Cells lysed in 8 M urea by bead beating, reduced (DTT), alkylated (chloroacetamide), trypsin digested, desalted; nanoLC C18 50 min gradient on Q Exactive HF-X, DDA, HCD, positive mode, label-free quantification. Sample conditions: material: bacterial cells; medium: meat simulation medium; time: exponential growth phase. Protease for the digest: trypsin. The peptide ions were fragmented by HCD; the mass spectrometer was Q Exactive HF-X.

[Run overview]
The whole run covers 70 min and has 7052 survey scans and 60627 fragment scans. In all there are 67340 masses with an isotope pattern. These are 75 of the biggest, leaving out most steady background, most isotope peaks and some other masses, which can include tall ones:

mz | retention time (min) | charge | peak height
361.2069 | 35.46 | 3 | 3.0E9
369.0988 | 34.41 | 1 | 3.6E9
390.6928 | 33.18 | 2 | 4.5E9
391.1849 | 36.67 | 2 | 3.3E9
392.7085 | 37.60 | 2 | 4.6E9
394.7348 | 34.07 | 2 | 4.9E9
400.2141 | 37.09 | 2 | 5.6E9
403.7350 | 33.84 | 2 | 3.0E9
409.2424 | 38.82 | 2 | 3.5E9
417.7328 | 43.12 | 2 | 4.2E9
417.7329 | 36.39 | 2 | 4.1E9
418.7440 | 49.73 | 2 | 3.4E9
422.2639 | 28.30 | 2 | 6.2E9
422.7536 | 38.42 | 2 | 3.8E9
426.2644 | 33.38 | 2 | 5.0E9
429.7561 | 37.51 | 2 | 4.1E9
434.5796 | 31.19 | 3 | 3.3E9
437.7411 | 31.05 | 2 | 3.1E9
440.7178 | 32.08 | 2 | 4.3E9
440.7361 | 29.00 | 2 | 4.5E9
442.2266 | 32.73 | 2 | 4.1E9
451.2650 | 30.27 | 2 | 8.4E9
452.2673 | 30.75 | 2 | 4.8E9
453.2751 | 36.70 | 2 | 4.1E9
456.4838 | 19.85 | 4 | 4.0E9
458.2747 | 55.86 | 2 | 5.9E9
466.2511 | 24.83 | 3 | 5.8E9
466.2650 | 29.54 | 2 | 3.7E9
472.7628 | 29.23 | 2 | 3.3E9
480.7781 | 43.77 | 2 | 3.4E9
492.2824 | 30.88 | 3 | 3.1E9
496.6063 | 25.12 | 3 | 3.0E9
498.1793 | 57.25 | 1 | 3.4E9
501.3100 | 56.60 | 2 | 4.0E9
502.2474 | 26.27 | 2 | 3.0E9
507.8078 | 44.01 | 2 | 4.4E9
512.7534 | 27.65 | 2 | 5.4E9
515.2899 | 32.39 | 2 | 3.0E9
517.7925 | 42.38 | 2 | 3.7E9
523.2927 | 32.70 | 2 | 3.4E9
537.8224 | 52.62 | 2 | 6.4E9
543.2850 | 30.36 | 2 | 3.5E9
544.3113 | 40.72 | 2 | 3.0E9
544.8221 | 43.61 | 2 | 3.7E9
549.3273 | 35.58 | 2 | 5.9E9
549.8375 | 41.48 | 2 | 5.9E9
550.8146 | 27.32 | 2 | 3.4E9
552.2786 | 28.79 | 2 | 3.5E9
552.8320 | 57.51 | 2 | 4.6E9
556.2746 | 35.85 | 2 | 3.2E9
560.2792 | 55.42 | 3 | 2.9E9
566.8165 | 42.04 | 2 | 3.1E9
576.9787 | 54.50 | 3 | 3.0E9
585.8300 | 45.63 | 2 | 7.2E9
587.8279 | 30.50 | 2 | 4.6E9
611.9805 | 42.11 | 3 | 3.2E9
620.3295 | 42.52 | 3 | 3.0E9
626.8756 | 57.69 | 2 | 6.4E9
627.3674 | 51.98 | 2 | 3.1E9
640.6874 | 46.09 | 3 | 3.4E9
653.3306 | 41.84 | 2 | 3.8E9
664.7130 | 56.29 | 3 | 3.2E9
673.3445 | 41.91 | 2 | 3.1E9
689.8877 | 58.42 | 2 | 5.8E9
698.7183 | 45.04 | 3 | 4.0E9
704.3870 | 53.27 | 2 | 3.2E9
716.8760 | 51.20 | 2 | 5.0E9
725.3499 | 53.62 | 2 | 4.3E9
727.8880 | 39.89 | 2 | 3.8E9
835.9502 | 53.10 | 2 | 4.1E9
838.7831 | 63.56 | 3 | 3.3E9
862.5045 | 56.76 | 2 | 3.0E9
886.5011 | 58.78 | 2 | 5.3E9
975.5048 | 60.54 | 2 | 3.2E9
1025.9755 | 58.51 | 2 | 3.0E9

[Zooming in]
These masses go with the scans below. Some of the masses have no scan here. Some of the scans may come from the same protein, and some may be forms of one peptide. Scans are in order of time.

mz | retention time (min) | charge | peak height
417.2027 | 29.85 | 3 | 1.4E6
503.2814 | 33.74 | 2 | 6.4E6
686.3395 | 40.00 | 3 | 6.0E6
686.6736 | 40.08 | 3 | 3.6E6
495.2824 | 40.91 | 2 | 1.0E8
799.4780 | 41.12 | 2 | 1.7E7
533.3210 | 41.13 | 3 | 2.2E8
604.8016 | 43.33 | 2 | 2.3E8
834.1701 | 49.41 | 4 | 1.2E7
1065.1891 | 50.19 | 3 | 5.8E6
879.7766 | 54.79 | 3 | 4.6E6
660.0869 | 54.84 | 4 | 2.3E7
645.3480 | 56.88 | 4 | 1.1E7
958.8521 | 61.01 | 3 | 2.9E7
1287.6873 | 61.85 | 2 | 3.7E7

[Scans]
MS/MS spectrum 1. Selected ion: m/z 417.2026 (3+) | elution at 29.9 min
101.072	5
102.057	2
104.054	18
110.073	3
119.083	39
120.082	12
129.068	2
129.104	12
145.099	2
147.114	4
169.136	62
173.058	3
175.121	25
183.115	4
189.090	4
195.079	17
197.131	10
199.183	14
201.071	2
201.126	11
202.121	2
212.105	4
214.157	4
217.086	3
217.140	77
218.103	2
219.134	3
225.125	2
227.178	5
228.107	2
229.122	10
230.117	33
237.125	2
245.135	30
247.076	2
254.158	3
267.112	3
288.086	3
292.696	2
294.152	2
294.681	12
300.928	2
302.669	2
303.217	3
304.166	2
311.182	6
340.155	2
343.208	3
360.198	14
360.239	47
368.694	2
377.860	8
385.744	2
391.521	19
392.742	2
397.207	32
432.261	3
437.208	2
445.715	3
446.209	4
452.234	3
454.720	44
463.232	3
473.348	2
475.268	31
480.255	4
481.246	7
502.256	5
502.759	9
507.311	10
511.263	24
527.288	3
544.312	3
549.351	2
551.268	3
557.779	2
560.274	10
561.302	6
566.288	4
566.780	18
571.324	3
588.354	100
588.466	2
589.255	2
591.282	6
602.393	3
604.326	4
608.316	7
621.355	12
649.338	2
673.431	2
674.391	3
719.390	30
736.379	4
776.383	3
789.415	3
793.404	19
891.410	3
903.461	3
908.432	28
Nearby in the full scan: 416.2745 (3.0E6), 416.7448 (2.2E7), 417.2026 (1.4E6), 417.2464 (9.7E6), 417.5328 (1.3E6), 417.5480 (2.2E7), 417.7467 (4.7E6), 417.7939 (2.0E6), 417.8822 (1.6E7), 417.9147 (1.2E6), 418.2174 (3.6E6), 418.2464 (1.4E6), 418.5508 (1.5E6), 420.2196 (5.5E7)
Putative peptide: no confident match

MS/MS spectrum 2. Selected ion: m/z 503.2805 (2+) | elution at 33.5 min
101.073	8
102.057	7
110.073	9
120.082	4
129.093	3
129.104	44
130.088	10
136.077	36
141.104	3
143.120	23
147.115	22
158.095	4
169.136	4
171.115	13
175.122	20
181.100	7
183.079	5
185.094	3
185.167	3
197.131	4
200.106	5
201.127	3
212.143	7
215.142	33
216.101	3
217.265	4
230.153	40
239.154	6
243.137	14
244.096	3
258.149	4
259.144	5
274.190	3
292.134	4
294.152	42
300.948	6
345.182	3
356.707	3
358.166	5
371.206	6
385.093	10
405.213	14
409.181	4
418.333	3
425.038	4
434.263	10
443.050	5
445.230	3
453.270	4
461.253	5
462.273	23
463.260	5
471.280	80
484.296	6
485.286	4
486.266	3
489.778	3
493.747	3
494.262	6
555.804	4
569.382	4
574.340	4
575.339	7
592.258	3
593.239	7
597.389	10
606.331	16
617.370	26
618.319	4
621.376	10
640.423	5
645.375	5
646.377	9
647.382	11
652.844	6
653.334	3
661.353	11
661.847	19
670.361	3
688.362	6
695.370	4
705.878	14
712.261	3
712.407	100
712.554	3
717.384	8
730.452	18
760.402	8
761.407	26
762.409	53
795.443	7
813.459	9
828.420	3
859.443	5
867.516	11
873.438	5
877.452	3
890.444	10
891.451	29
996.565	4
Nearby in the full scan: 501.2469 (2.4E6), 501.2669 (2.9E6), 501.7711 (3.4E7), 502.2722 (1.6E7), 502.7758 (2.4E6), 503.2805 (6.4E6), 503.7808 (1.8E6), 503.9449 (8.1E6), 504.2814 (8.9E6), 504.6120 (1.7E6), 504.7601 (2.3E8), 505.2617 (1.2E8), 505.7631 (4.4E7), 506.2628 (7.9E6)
Putative peptide: VRDLLDM[Oxidation]K [98%]
Protein: Uridine kinase (udk, A0AB35G0G4)
Annotated peaks: y1 = 147.115; y2 = 294.152; y3 = 409.181; b3 = 371.206; b4 = 484.296; b6 = 712.407; b6++ = 356.707; b7 = 859.443; y1-H2O = 129.104; y1-NH3 = 130.088; y2-CH4SO = 230.153; y3-CH4SO = 345.182; y5-NH3 = 618.319; y7-NH3++ = 445.230; b2-NH3 = 239.154; b7-CH4SO = 795.443; prec-CH4SO++ = 471.280
Likely co-fragmented peptide: IEDALNATR (2+, m/z 501.77): y1 = 175.122; b2 = 243.137; b3 = 358.166; y4 = 461.253; y5 = 574.340; y6 = 645.375; y7 = 760.402; b8 = 828.420

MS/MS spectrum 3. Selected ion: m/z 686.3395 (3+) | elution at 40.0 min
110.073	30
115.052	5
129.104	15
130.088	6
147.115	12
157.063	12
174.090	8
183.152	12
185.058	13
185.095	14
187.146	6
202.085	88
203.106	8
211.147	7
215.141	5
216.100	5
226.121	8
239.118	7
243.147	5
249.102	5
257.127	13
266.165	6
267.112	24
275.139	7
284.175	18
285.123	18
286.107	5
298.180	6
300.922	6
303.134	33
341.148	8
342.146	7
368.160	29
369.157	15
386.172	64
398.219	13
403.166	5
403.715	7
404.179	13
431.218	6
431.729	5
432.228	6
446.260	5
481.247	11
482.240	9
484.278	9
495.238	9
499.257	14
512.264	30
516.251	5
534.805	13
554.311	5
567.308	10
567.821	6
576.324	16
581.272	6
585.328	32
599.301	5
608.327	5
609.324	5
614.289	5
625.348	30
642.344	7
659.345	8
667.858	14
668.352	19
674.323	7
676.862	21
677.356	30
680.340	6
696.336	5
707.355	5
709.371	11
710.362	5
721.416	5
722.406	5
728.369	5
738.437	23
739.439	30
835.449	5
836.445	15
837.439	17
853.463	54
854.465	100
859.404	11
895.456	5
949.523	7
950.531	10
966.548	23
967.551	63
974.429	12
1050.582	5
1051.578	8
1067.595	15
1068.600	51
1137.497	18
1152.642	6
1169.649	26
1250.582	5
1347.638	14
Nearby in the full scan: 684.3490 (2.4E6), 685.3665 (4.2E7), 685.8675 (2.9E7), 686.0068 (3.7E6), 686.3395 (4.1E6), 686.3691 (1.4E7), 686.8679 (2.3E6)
Putative peptide: HESINKPIYDYEQYTR at M+1 [90%]
Protein: Uridine kinase (udk, A0AB35G0G4)
Annotated peaks: y5 = 696.336; y6 = 859.404; y7 = 974.429; y8 = 1137.497; y9 = 1250.582; y10 = 1347.638; y10++ = 674.323; y14++ = 895.456; b2 = 267.112; b5 = 581.272; b6 = 709.371; b7++ = 403.715; b10++ = 599.301; b2-H2O = 249.102; a2 = 239.118; Imm-H = 110.073

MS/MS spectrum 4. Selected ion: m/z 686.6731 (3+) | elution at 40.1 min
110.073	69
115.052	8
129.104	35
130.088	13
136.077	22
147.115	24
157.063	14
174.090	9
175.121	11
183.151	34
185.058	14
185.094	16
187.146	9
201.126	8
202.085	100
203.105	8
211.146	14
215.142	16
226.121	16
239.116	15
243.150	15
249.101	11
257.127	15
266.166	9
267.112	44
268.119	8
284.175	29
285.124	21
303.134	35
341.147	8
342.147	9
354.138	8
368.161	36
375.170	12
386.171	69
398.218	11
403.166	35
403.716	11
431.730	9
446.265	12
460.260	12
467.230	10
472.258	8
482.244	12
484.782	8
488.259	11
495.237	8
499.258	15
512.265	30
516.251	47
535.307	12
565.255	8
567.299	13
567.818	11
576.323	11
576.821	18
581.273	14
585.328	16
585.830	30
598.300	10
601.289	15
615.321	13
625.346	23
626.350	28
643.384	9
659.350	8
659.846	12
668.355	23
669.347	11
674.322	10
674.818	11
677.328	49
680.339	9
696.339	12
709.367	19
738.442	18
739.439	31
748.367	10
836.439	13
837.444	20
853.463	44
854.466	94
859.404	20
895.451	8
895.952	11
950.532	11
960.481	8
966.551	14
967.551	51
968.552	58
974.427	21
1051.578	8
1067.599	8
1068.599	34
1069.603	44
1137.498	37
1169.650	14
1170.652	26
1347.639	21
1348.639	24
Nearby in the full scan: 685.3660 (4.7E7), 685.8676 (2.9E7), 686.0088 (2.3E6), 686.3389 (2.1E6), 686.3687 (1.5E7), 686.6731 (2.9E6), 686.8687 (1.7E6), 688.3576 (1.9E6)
Putative peptide: HESINKPIYDYEQYTR at M+2 [99%]
Protein: Uridine kinase (udk, A0AB35G0G4)
Annotated peaks: y1 = 175.121; y4 = 567.299; y5 = 696.339; y6 = 859.404; y7 = 974.427; y8 = 1137.498; y10 = 1347.639; y10++ = 674.322; y14++ = 895.451; b2 = 267.112; b4 = 467.230; b5 = 581.273; b6 = 709.367; b7++ = 403.716; b8++ = 460.260; b2-H2O = 249.101; a2 = 239.116; Imm-H = 110.073; Imm-Y = 136.077; y10++ 13C = 674.818; y14++ 13C = 895.952; y10 13C = 1348.639

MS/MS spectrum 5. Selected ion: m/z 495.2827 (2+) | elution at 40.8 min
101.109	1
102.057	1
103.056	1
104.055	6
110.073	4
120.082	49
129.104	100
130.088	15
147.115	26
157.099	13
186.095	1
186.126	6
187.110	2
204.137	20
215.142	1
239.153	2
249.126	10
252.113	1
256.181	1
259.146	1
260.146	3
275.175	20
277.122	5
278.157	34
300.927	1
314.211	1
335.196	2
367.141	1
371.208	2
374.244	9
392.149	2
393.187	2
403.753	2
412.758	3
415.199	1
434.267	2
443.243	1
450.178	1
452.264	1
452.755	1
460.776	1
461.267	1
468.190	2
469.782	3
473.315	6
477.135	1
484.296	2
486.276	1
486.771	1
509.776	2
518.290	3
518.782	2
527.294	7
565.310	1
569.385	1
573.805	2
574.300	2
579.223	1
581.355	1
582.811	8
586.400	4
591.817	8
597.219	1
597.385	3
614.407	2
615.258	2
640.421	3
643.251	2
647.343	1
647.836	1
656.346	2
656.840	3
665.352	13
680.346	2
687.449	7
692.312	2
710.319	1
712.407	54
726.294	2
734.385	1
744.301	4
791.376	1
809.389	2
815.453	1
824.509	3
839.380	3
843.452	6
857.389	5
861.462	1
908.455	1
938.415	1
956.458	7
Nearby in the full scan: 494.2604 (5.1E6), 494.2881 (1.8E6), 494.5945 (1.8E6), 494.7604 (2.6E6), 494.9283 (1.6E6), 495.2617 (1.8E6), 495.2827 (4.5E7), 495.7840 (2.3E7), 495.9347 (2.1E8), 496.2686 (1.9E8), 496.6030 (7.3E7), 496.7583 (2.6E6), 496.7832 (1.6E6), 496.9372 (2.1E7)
Compared with scan 2, the neutral mass is about 16.00 Da lighter. Shared peaks include that scan's b3, b4, b6 and y1. Moved by the same mass: that scan's b7 to 843.452, y2 to 278.157, y3 to 393.187.
Putative peptide: VRDLLDMK [99%]
Protein: Uridine kinase (udk, A0AB35G0G4)
Annotated peaks: y1 = 147.115; y2 = 278.157; y3 = 393.187; y6 = 734.385; b2 = 256.181; b3 = 371.208; b4 = 484.296; b5 = 597.385; b6 = 712.407; b7 = 843.452; y1-H2O = 129.104; y1-NH3 = 130.088; y2-H2O = 260.146; b2-NH3 = 239.153; a5 = 569.385; a7 = 815.453; prec-H2O++ = 486.276; prec-NH3++ = 486.771; Imm-K = 101.109; Imm-M = 104.055
Likely co-fragmented peptide: GVFEDNHTIVVAGK (3+, m/z 495.93): b2 = 157.099; y2 = 204.137; y3 = 275.175; y4 = 374.244; y5 = 473.315; y6 = 586.400; y7 = 687.449; y8 = 824.509

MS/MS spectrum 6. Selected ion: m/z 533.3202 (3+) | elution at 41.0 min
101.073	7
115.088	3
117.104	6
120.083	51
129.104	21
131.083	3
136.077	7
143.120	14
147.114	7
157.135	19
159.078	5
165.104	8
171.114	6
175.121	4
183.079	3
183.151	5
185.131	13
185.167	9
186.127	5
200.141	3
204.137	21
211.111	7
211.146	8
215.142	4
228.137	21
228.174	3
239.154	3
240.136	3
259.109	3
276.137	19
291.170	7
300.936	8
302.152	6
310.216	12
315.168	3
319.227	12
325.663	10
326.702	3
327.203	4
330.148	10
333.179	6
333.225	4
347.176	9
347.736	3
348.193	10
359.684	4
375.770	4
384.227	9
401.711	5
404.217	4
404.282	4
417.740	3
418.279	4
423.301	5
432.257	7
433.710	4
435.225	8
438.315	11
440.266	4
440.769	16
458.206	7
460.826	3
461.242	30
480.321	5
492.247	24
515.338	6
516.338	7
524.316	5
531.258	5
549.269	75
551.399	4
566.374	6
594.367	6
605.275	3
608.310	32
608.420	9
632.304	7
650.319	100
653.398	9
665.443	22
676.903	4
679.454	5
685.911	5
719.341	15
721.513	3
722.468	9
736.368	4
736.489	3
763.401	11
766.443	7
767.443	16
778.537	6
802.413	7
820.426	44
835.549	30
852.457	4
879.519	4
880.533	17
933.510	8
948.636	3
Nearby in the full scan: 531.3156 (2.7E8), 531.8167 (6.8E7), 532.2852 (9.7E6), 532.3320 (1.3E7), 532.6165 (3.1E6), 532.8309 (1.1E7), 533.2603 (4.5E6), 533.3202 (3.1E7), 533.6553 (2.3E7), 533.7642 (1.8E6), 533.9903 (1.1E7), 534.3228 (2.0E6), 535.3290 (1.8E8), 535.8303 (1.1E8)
Putative peptide: VQKPLVIGITGGSGSGK [99%]
Protein: Uridine kinase (udk, A0AB35G0G4)
Annotated peaks: y1 = 147.114; y2 = 204.137; y3 = 291.170; y4 = 348.193; y5 = 435.225; y6 = 492.247; y7 = 549.269; y8 = 650.319; y8++ = 325.663; y9 = 763.401; y10 = 820.426; y11 = 933.510; y15++ = 685.911; b2 = 228.137; b5 = 566.374; b6 = 665.443; b6++ = 333.225; b8 = 835.549; b8++ = 418.279; b9 = 948.636; y1-H2O = 129.104; y2-H2O = 186.127; y7-H2O = 531.258; y8-H2O = 632.304; y10-H2O = 802.413; y10-H2O++ = 401.711; y15-H2O++ = 676.903; b2-NH3 = 211.111; b10-H2O++ = 516.338; a2 = 200.141; internal-TG-CO = 131.083; internal-IG-CO = 143.120; internal-TG = 159.078; internal-IG = 171.114; internal-PL-CO = 183.151; internal-PL = 211.146; internal-IT = 215.142; internal-GGSG = 259.109; internal-PLV = 310.216; internal-PLVI = 423.301; internal-KPLV = 438.315; internal-PLVIG = 480.321; Imm-Q = 101.073

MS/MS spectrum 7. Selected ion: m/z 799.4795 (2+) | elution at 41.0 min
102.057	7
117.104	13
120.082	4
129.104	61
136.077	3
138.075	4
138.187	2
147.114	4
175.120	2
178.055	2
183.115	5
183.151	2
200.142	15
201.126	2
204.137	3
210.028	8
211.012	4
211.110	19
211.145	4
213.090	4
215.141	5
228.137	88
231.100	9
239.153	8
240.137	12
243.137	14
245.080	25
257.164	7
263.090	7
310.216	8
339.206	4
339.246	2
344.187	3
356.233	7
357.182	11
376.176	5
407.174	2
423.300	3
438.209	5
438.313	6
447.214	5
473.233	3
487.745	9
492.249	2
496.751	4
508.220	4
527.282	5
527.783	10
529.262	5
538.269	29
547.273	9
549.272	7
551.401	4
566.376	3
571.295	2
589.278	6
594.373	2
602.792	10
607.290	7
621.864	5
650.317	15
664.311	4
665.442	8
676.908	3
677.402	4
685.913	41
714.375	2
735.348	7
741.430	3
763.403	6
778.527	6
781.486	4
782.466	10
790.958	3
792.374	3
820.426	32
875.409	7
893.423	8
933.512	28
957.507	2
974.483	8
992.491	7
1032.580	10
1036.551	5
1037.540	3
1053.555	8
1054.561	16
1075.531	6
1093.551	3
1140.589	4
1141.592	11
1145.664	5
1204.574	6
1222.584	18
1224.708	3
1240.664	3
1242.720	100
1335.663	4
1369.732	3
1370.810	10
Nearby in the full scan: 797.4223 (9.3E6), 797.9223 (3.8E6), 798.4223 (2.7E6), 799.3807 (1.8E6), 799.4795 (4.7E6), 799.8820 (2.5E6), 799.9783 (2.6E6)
Same neutral mass as scan 6, in a different charge state and at about the same time. Shared peaks include that scan's y2, y6, y7, y8, y9, y10, y11 and y15++.
Putative peptide: VQKPLVIGITGGSGSGK [99%]
Protein: Uridine kinase (udk, A0AB35G0G4)
Annotated peaks: y1 = 147.114; y2 = 204.137; y6 = 492.249; y7 = 549.272; y8 = 650.317; y9 = 763.403; y10 = 820.426; y11 = 933.512; y12 = 1032.580; y13 = 1145.664; y14 = 1242.720; y14++ = 621.864; y15 = 1370.810; y15++ = 685.913; b2 = 228.137; b3 = 356.233; b5 = 566.376; b6 = 665.442; b7 = 778.527; y1-H2O = 129.104; y14-H2O = 1224.708; y15-H2O++ = 676.908; y15-NH3++ = 677.402; y16-NH3++ = 741.430; b2-NH3 = 211.110; b3-NH3 = 339.206; a2 = 200.142; prec-NH3++ = 790.958; internal-PL-CO = 183.151; internal-PL = 211.145; internal-IT = 215.141; internal-QK = 257.164; internal-PLV = 310.216; internal-KPL = 339.246; internal-PLVI = 423.300; internal-KPLV = 438.313

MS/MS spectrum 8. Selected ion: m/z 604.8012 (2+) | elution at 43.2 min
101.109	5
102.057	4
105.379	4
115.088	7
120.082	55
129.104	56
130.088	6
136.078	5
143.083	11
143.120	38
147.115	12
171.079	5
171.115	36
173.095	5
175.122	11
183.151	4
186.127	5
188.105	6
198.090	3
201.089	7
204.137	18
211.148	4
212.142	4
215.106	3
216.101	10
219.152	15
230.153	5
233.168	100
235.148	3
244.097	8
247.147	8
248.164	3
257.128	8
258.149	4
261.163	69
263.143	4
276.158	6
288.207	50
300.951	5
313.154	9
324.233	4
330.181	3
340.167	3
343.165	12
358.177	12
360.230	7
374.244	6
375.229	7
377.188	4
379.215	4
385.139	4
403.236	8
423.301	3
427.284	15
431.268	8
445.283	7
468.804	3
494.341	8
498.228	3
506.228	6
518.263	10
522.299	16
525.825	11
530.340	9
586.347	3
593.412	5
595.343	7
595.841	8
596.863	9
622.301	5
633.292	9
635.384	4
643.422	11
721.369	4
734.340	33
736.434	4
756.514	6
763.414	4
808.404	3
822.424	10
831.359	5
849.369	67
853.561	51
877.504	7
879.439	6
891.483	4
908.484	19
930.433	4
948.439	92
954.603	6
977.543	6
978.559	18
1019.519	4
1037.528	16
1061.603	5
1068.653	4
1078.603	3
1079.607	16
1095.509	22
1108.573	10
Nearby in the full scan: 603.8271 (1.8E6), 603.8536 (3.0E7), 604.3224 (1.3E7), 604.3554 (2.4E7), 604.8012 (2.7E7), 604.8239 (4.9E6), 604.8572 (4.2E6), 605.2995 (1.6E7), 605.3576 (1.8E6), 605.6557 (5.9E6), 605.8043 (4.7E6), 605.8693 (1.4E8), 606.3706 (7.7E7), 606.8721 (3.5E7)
Putative peptide: IFVDTDDDIR [99%]
Protein: Uridine kinase (udk, A0AB35G0G4)
Annotated peaks: y1 = 175.122; y2 = 288.207; y3 = 403.236; y4 = 518.263; y5 = 633.292; y6 = 734.340; y7 = 849.369; y8 = 948.439; y9 = 1095.509; b2 = 261.163; b3 = 360.230; y7-H2O = 831.359; y8-H2O = 930.433; a2 = 233.168; internal-VD = 215.106; internal-FV-CO = 219.152; internal-FV = 247.147; Imm-F = 120.082
Likely co-fragmented peptide: VAEGDTIFVEK (2+, m/z 604.32): y1 = 147.115; b2 = 171.115; y2 = 276.158; y3 = 375.229; y4 = 522.299; y5 = 635.384; y6 = 736.434; y8 = 908.484; y9 = 1037.528; y10 = 1108.573

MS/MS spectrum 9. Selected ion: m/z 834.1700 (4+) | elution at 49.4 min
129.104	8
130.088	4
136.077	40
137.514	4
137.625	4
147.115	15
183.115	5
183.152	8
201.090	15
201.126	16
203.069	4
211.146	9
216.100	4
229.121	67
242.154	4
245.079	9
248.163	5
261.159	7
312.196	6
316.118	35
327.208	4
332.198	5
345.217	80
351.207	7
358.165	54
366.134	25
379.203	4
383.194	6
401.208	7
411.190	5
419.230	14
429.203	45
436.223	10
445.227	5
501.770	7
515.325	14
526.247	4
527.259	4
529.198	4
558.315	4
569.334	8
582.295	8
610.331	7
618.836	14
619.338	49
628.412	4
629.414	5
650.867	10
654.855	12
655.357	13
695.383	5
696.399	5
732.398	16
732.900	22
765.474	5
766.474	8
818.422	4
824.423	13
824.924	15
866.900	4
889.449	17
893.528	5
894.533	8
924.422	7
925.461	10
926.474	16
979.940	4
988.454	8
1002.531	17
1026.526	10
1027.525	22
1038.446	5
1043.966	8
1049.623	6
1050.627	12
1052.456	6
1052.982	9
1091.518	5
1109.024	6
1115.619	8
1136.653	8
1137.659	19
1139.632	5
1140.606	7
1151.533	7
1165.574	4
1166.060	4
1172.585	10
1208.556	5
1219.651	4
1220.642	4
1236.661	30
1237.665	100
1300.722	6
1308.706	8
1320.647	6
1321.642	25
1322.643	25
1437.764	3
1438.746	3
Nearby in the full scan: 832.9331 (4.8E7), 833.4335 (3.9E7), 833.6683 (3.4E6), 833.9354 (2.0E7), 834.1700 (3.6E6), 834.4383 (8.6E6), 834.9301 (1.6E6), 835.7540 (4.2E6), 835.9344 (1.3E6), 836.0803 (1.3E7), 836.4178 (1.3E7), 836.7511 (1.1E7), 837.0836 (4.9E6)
Putative peptide: RLTTDGSSAILLQQDSYYIDQSEKPMSER at M+2 [75%]; or something unlisted [25%]
Protein: Uridine kinase (udk, A0AB35G0G4), if the peptide is right
Annotated peaks: y9 = 1091.518; y14++ = 866.900; y15++ = 924.422; y16++ = 988.454; y18++ = 1109.024; y19++ = 1165.574; b8 = 818.422; b9 = 889.449; b9++ = 445.227; b10 = 1002.531; b10++ = 501.770; b11 = 1115.619; b11++ = 558.315; y16-NH3++ = 979.940; y17-NH3++ = 1043.966; b9-H2O++ = 436.223; Imm-Y = 136.077

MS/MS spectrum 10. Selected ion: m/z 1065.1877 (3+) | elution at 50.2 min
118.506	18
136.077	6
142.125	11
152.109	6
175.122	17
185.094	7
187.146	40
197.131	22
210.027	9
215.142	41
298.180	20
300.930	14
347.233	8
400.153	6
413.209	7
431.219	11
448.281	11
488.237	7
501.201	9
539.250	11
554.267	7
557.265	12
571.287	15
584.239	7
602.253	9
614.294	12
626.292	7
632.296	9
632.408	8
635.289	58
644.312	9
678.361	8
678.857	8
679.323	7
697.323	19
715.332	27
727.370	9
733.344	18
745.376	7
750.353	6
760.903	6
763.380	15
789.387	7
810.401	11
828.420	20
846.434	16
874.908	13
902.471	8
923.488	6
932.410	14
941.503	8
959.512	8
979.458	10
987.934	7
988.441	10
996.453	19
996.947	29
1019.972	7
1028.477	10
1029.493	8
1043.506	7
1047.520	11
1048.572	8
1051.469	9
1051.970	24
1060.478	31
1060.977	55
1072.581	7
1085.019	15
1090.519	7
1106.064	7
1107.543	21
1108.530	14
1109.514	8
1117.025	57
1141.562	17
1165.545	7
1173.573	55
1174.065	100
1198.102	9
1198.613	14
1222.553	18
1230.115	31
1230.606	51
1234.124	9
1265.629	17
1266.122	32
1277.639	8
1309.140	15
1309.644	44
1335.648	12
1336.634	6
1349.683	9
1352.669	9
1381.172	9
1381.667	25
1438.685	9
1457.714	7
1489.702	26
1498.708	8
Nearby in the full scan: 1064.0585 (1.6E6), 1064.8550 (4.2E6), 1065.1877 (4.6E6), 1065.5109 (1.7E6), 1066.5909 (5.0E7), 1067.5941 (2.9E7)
Putative peptide: LTTDGSSAILLQQDSYYIDQSEKPM[Oxidation]SER at M+2 [95%]
Protein: Uridine kinase (udk, A0AB35G0G4)
Annotated peaks: y1 = 175.122; y5 = 635.289; y6 = 763.380; y8 = 979.458; y9 = 1107.543; y9++ = 554.267; y10 = 1222.553; y11 = 1335.648; y12 = 1498.708; y14++ = 874.908; y15++ = 932.410; y16++ = 996.453; y17++ = 1060.478; y18++ = 1117.025; y19++ = 1173.573; y20++ = 1230.115; y21++ = 1265.629; y22++ = 1309.140; y23++ = 1352.669; y24++ = 1381.172; y25++ = 1438.685; b2 = 215.142; b4 = 431.219; b5 = 488.237; b8 = 733.344; b9 = 846.434; b10 = 959.512; y5-CH4SO = 571.287; y6-H2O = 745.376; y16-NH3++ = 987.934; y17-CH4SO++ = 1028.477; y17-H2O++ = 1051.469; y17-NH3++ = 1051.970; y18-CH4SO++ = 1085.019; y19-CH4SO++ = 1141.562; y20-CH4SO++ = 1198.102; b2-H2O = 197.131; b3-H2O = 298.180; b4-H2O = 413.209; b6-H2O = 557.265; b8-H2O = 715.332; b9-H2O = 828.420; b10-H2O = 941.503; a2 = 187.146; Imm-Y = 136.077; y16-NH3++ 13C = 988.441; y16++ 13C = 996.947; y17++ 13C = 1060.977; y19++ 13C = 1174.065; y20-CH4SO++ 13C = 1198.613; y20++ 13C = 1230.606; y21++ 13C = 1266.122; y22++ 13C = 1309.644; y24++ 13C = 1381.667

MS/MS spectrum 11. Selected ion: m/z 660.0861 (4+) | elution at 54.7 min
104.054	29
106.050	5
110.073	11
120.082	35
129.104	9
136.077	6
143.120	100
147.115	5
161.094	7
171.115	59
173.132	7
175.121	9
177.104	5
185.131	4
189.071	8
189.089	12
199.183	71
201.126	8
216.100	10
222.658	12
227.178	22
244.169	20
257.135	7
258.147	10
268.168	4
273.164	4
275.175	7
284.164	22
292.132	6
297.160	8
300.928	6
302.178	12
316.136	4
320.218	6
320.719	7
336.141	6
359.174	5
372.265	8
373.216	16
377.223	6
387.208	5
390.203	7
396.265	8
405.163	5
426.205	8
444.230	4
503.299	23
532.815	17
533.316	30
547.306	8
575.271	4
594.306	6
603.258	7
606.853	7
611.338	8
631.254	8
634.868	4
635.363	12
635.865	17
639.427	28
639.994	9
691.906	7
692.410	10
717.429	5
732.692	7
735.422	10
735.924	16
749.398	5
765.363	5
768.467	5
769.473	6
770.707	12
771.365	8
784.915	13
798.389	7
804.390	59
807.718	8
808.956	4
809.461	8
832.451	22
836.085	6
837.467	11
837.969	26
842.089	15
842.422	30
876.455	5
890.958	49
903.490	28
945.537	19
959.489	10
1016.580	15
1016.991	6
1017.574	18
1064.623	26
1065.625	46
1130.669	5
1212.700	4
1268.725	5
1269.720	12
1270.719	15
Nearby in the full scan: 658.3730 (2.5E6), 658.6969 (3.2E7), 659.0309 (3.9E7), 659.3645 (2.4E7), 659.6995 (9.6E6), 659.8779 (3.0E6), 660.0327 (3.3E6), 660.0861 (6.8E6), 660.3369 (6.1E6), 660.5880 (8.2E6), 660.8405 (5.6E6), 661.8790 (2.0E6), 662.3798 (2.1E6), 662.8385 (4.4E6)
Putative peptide: ILTNYDHPDAFETDLFVSDLRR [99%]
Protein: Uridine kinase (udk, A0AB35G0G4)
Annotated peaks: y1 = 175.121; y3++ = 222.658; y8++ = 503.299; y10++ = 611.338; y12++ = 749.398; y13++ = 784.915; y14++ = 842.422; y15++ = 890.958; y15+++ = 594.306; y16++ = 959.489; y16+++ = 639.994; y17++ = 1016.991; y18+++ = 732.692; y19+++ = 770.707; y20+++ = 804.390; y21+++ = 842.089; b2 = 227.178; a2 = 199.183; Imm-H = 110.073; Imm-F = 120.082; Imm-Y = 136.077
Likely co-fragmented peptide: AVMGFSIGFPAQEPGIKPK (3+, m/z 658.70): y1 = 147.115; b2 = 171.115; y2 = 244.169; y3 = 372.265; y6 = 639.427; y7 = 768.467; y10 = 1064.623

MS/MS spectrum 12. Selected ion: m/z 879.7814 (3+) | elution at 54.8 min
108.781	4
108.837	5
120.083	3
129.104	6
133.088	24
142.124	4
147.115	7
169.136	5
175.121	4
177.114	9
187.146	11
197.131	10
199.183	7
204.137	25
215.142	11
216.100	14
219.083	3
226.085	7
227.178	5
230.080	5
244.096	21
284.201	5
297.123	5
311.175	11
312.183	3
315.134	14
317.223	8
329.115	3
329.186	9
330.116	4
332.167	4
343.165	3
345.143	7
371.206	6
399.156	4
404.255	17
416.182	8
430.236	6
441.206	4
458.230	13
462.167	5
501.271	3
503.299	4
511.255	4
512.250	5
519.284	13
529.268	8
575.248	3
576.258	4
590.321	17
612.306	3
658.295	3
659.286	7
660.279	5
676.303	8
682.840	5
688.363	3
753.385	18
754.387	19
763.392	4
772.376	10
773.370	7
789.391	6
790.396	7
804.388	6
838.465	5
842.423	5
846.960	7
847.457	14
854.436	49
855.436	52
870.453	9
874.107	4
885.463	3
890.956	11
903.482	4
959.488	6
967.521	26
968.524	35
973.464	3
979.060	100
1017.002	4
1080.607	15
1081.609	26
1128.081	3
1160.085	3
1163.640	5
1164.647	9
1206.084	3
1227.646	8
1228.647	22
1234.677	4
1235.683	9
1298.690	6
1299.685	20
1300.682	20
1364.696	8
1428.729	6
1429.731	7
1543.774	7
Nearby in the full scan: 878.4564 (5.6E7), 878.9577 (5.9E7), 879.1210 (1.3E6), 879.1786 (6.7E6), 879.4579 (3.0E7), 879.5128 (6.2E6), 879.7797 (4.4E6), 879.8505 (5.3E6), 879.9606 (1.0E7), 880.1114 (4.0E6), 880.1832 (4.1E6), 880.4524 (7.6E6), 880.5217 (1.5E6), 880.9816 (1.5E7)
The same neutral mass as scan 11, at another charge and at about the same time. Recurring here: scan 11's b2, y1, y8++, y14++, y15++, y16++, y17++ and y20+++.
Putative peptide: ILTNYDHPDAFETDLFVSDLRR [90%]
Protein: Uridine kinase (udk, A0AB35G0G4)
Annotated peaks: y1 = 175.121; y8++ = 503.299; y14++ = 842.423; y15++ = 890.956; y16++ = 959.488; y17++ = 1017.002; y20++ = 1206.084; y20+++ = 804.388; b2 = 227.178; a2 = 199.183; prec-NH3+++ = 874.107; Imm-F = 120.083
Likely co-fragmented peptide: LTNEAM[Oxidation]LITYADSLGK (2+, m/z 878.45): y1 = 147.115; y2 = 204.137; b2 = 215.142; y3 = 317.223; b3 = 329.186; y4 = 404.255; b4 = 458.230; y5 = 519.284; b5 = 529.268; y6 = 590.321; b6 = 676.303; y7 = 753.385; b7 = 789.391; y8 = 854.436; y9 = 967.521; y10 = 1080.607; y11 = 1227.646; y12 = 1298.690

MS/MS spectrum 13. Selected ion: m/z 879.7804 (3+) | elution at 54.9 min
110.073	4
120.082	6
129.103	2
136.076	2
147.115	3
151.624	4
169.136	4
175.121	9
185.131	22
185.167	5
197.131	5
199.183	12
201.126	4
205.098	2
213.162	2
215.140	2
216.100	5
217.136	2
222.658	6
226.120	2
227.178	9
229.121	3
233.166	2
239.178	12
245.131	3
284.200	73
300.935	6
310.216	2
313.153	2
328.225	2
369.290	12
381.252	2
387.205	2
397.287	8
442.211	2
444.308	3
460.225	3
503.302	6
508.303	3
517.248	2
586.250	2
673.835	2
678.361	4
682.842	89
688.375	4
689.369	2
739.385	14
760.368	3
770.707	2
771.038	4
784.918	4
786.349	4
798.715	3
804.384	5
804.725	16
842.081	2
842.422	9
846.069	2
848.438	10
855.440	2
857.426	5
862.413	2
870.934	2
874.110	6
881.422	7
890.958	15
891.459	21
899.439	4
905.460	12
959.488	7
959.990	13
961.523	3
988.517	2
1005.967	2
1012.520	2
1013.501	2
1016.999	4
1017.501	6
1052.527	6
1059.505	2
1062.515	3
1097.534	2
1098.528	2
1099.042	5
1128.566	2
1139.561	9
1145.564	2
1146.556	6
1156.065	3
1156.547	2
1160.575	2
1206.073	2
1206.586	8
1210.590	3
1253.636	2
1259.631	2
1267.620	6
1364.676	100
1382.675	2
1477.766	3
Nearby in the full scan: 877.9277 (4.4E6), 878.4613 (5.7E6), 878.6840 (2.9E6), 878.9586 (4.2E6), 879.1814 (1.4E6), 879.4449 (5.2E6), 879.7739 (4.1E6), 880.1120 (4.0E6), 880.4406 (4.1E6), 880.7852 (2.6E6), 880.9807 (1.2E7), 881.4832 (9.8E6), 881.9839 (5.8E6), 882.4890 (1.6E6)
The same precursor as scan 12 and at about the same time. Recurring here: that scan's y1, y8++, y14++, y15++, y16++, y17++, y20++ and y20+++.
Putative peptide: ILTNYDHPDAFETDLFVSDLRR [99%]
Protein: Uridine kinase (udk, A0AB35G0G4)
Annotated peaks: y1 = 175.121; y3 = 444.308; y3++ = 222.658; y8++ = 503.302; y13++ = 784.918; y14++ = 842.422; y15++ = 890.958; y16++ = 959.488; y17++ = 1016.999; y18++ = 1098.528; y19+++ = 770.707; y20++ = 1206.073; y20+++ = 804.384; y21+++ = 842.081; b2 = 227.178; b3 = 328.225; b7 = 857.426; y19-H2O++ = 1146.556; b3-H2O = 310.216; a2 = 199.183; prec-NH3+++ = 874.110; Imm-H = 110.073; Imm-F = 120.082; Imm-Y = 136.076; y19+++ 13C = 771.038; y15++ 13C = 891.459; y16++ 13C = 959.990; y17++ 13C = 1017.501

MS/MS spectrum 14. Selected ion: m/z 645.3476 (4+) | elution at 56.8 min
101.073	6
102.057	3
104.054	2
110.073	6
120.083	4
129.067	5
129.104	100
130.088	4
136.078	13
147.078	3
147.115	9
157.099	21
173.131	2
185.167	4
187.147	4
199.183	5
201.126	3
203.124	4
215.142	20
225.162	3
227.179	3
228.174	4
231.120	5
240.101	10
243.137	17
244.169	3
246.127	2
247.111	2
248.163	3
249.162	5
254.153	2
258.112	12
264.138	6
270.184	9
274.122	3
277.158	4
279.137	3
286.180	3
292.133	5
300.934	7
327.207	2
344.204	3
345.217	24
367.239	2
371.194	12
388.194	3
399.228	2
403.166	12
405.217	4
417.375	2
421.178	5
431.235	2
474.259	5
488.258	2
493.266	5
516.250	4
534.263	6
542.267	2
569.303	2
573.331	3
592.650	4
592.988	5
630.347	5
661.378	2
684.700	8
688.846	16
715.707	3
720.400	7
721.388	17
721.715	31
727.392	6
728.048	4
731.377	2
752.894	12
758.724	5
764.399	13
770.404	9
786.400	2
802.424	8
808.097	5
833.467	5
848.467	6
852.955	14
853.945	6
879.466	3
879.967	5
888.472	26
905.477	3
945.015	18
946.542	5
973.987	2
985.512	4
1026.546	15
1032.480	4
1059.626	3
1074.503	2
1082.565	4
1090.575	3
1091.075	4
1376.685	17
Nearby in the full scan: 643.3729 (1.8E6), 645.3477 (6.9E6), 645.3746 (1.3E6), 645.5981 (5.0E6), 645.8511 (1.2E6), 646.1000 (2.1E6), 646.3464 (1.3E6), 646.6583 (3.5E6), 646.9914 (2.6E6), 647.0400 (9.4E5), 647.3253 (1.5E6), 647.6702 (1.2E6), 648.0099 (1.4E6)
Putative peptide: GVIEQYLATVKPMYHQFVEPTK [99%]
Protein: Uridine kinase (udk, A0AB35G0G4)
Annotated peaks: y1 = 147.115; y2 = 248.163; y3 = 345.217; y4 = 474.259; y5 = 573.331; y6 = 720.400; y7 = 848.467; y8 = 985.512; y8++ = 493.266; y11 = 1376.685; y11++ = 688.846; y12++ = 752.894; y13++ = 802.424; y14++ = 852.955; y15++ = 888.472; y15+++ = 592.650; y16++ = 945.015; y16+++ = 630.347; y17++ = 1026.546; y17+++ = 684.700; y18++ = 1090.575; y18+++ = 727.392; y19+++ = 770.404; y20+++ = 808.097; b2 = 157.099; b3 = 270.184; b4 = 399.228; y1-NH3 = 130.088; y3-H2O = 327.207; y15-H2O++ = 879.466; y15-NH3++ = 879.967; a2 = 129.104; internal-TV-CO = 173.131; internal-TV = 201.126; internal-IE-CO = 215.142; internal-VK = 228.174; internal-EQ-H2O = 240.101; internal-IE = 243.137; internal-YL-CO = 249.162; internal-EQ = 258.112; internal-QY-CO = 264.138; internal-YL = 277.158; internal-LAT = 286.180; internal-QY = 292.133; internal-IEQ = 371.194; internal-EQY-H2O = 403.166; internal-QYL = 405.217; internal-EQY = 421.178; internal-IEQY = 534.263; Imm-Q = 101.073; Imm-E = 102.057; Imm-M = 104.054; Imm-H = 110.073; Imm-F = 120.083; Imm-Y = 136.078; y15+++ 13C = 592.988; y18++ 13C = 1091.075

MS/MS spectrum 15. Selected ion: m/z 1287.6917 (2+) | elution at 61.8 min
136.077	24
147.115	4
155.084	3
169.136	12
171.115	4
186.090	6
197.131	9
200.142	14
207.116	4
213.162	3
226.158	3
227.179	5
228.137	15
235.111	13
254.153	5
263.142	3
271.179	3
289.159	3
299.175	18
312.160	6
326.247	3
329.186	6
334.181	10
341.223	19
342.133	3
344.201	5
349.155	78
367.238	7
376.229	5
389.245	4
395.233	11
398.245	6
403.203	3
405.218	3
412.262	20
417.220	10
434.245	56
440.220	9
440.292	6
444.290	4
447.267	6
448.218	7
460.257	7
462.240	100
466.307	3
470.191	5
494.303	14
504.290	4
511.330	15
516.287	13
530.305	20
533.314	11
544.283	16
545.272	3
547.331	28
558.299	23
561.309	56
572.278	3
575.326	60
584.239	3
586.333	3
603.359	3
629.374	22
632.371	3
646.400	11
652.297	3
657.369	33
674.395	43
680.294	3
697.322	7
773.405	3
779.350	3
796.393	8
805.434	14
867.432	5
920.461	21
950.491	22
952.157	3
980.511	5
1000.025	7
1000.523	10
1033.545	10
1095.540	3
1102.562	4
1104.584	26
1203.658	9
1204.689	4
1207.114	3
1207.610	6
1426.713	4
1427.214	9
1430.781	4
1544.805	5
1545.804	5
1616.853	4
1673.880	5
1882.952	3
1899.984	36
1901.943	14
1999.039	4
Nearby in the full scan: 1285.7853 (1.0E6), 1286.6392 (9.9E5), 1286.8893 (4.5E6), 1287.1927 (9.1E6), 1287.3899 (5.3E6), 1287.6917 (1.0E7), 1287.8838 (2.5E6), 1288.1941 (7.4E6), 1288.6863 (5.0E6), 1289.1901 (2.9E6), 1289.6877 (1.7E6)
Putative peptide: YANIIVPEGGENLVAIDMLTNQAK at M+1 [99%]
Protein: Uridine kinase (udk, A0AB35G0G4)
Annotated peaks: y1 = 147.115; y4 = 460.257; y5 = 561.309; y7 = 805.434; y8 = 920.461; y9 = 1033.545; y10 = 1104.584; y11 = 1203.658; y13 = 1430.781; y15 = 1616.853; y16 = 1673.880; y18++ = 950.491; y19 = 1999.039; y19++ = 1000.025; b2 = 235.111; b3 = 349.155; b4 = 462.240; b5 = 575.326; b6 = 674.395; b18 = 1899.984; y2-H2O = 200.142; y3-NH3 = 329.186; y5-NH3 = 544.283; b5-NH3 = 558.299; b6-NH3 = 657.369; b18-NH3 = 1882.952; a2 = 207.116; a4 = 434.245; a5 = 547.331; a6 = 646.400; internal-VP-CO = 169.136; internal-VA = 171.115; internal-AN = 186.090; internal-VP = 197.131; internal-IV = 213.162; internal-II = 227.179; internal-NI = 228.137; internal-ANI = 299.175; internal-IIV = 326.247; internal-NII = 341.223; internal-NLVA = 398.245; internal-ANII = 412.262; internal-NIIV = 440.292; internal-PEGGE = 470.191; internal-PEGGEN = 584.239; Imm-Y = 136.077; y19++ 13C = 1000.523

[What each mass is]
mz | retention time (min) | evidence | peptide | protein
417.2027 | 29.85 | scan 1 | unlabelled | -
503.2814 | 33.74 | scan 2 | VRDLLDM[Oxidation]K | udk
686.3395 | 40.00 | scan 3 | HESINKPIYDYEQYTR at M+1 | udk
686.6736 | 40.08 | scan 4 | HESINKPIYDYEQYTR at M+2 | udk
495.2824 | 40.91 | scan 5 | VRDLLDMK | udk
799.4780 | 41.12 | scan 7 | VQKPLVIGITGGSGSGK | udk
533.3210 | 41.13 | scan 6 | VQKPLVIGITGGSGSGK | udk
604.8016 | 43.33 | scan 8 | IFVDTDDDIR | udk
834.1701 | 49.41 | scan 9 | RLTTDGSSAILLQQDSYYIDQSEKPMSER at M+2 (uncertain) | udk, if the peptide is right
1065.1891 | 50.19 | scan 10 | LTTDGSSAILLQQDSYYIDQSEKPM[Oxidation]SER at M+2 | udk
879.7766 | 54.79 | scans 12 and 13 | ILTNYDHPDAFETDLFVSDLRR | udk
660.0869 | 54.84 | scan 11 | ILTNYDHPDAFETDLFVSDLRR | udk
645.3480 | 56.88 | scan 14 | GVIEQYLATVKPMYHQFVEPTK | udk
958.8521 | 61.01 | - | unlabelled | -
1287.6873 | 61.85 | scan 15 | YANIIVPEGGENLVAIDMLTNQAK at M+1 | udk

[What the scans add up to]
- Scans 2, 3, 4, 5, 6, 7, 8, 10, 11, 12, 13, 14 and 15: 8 peptides of Uridine kinase (udk, A0AB35G0G4). These scans cover residues 2-18, 29-78, 82-97, 123-140, 158-179 and 181-204 of its 211 residues. Scan 9 may belong here too.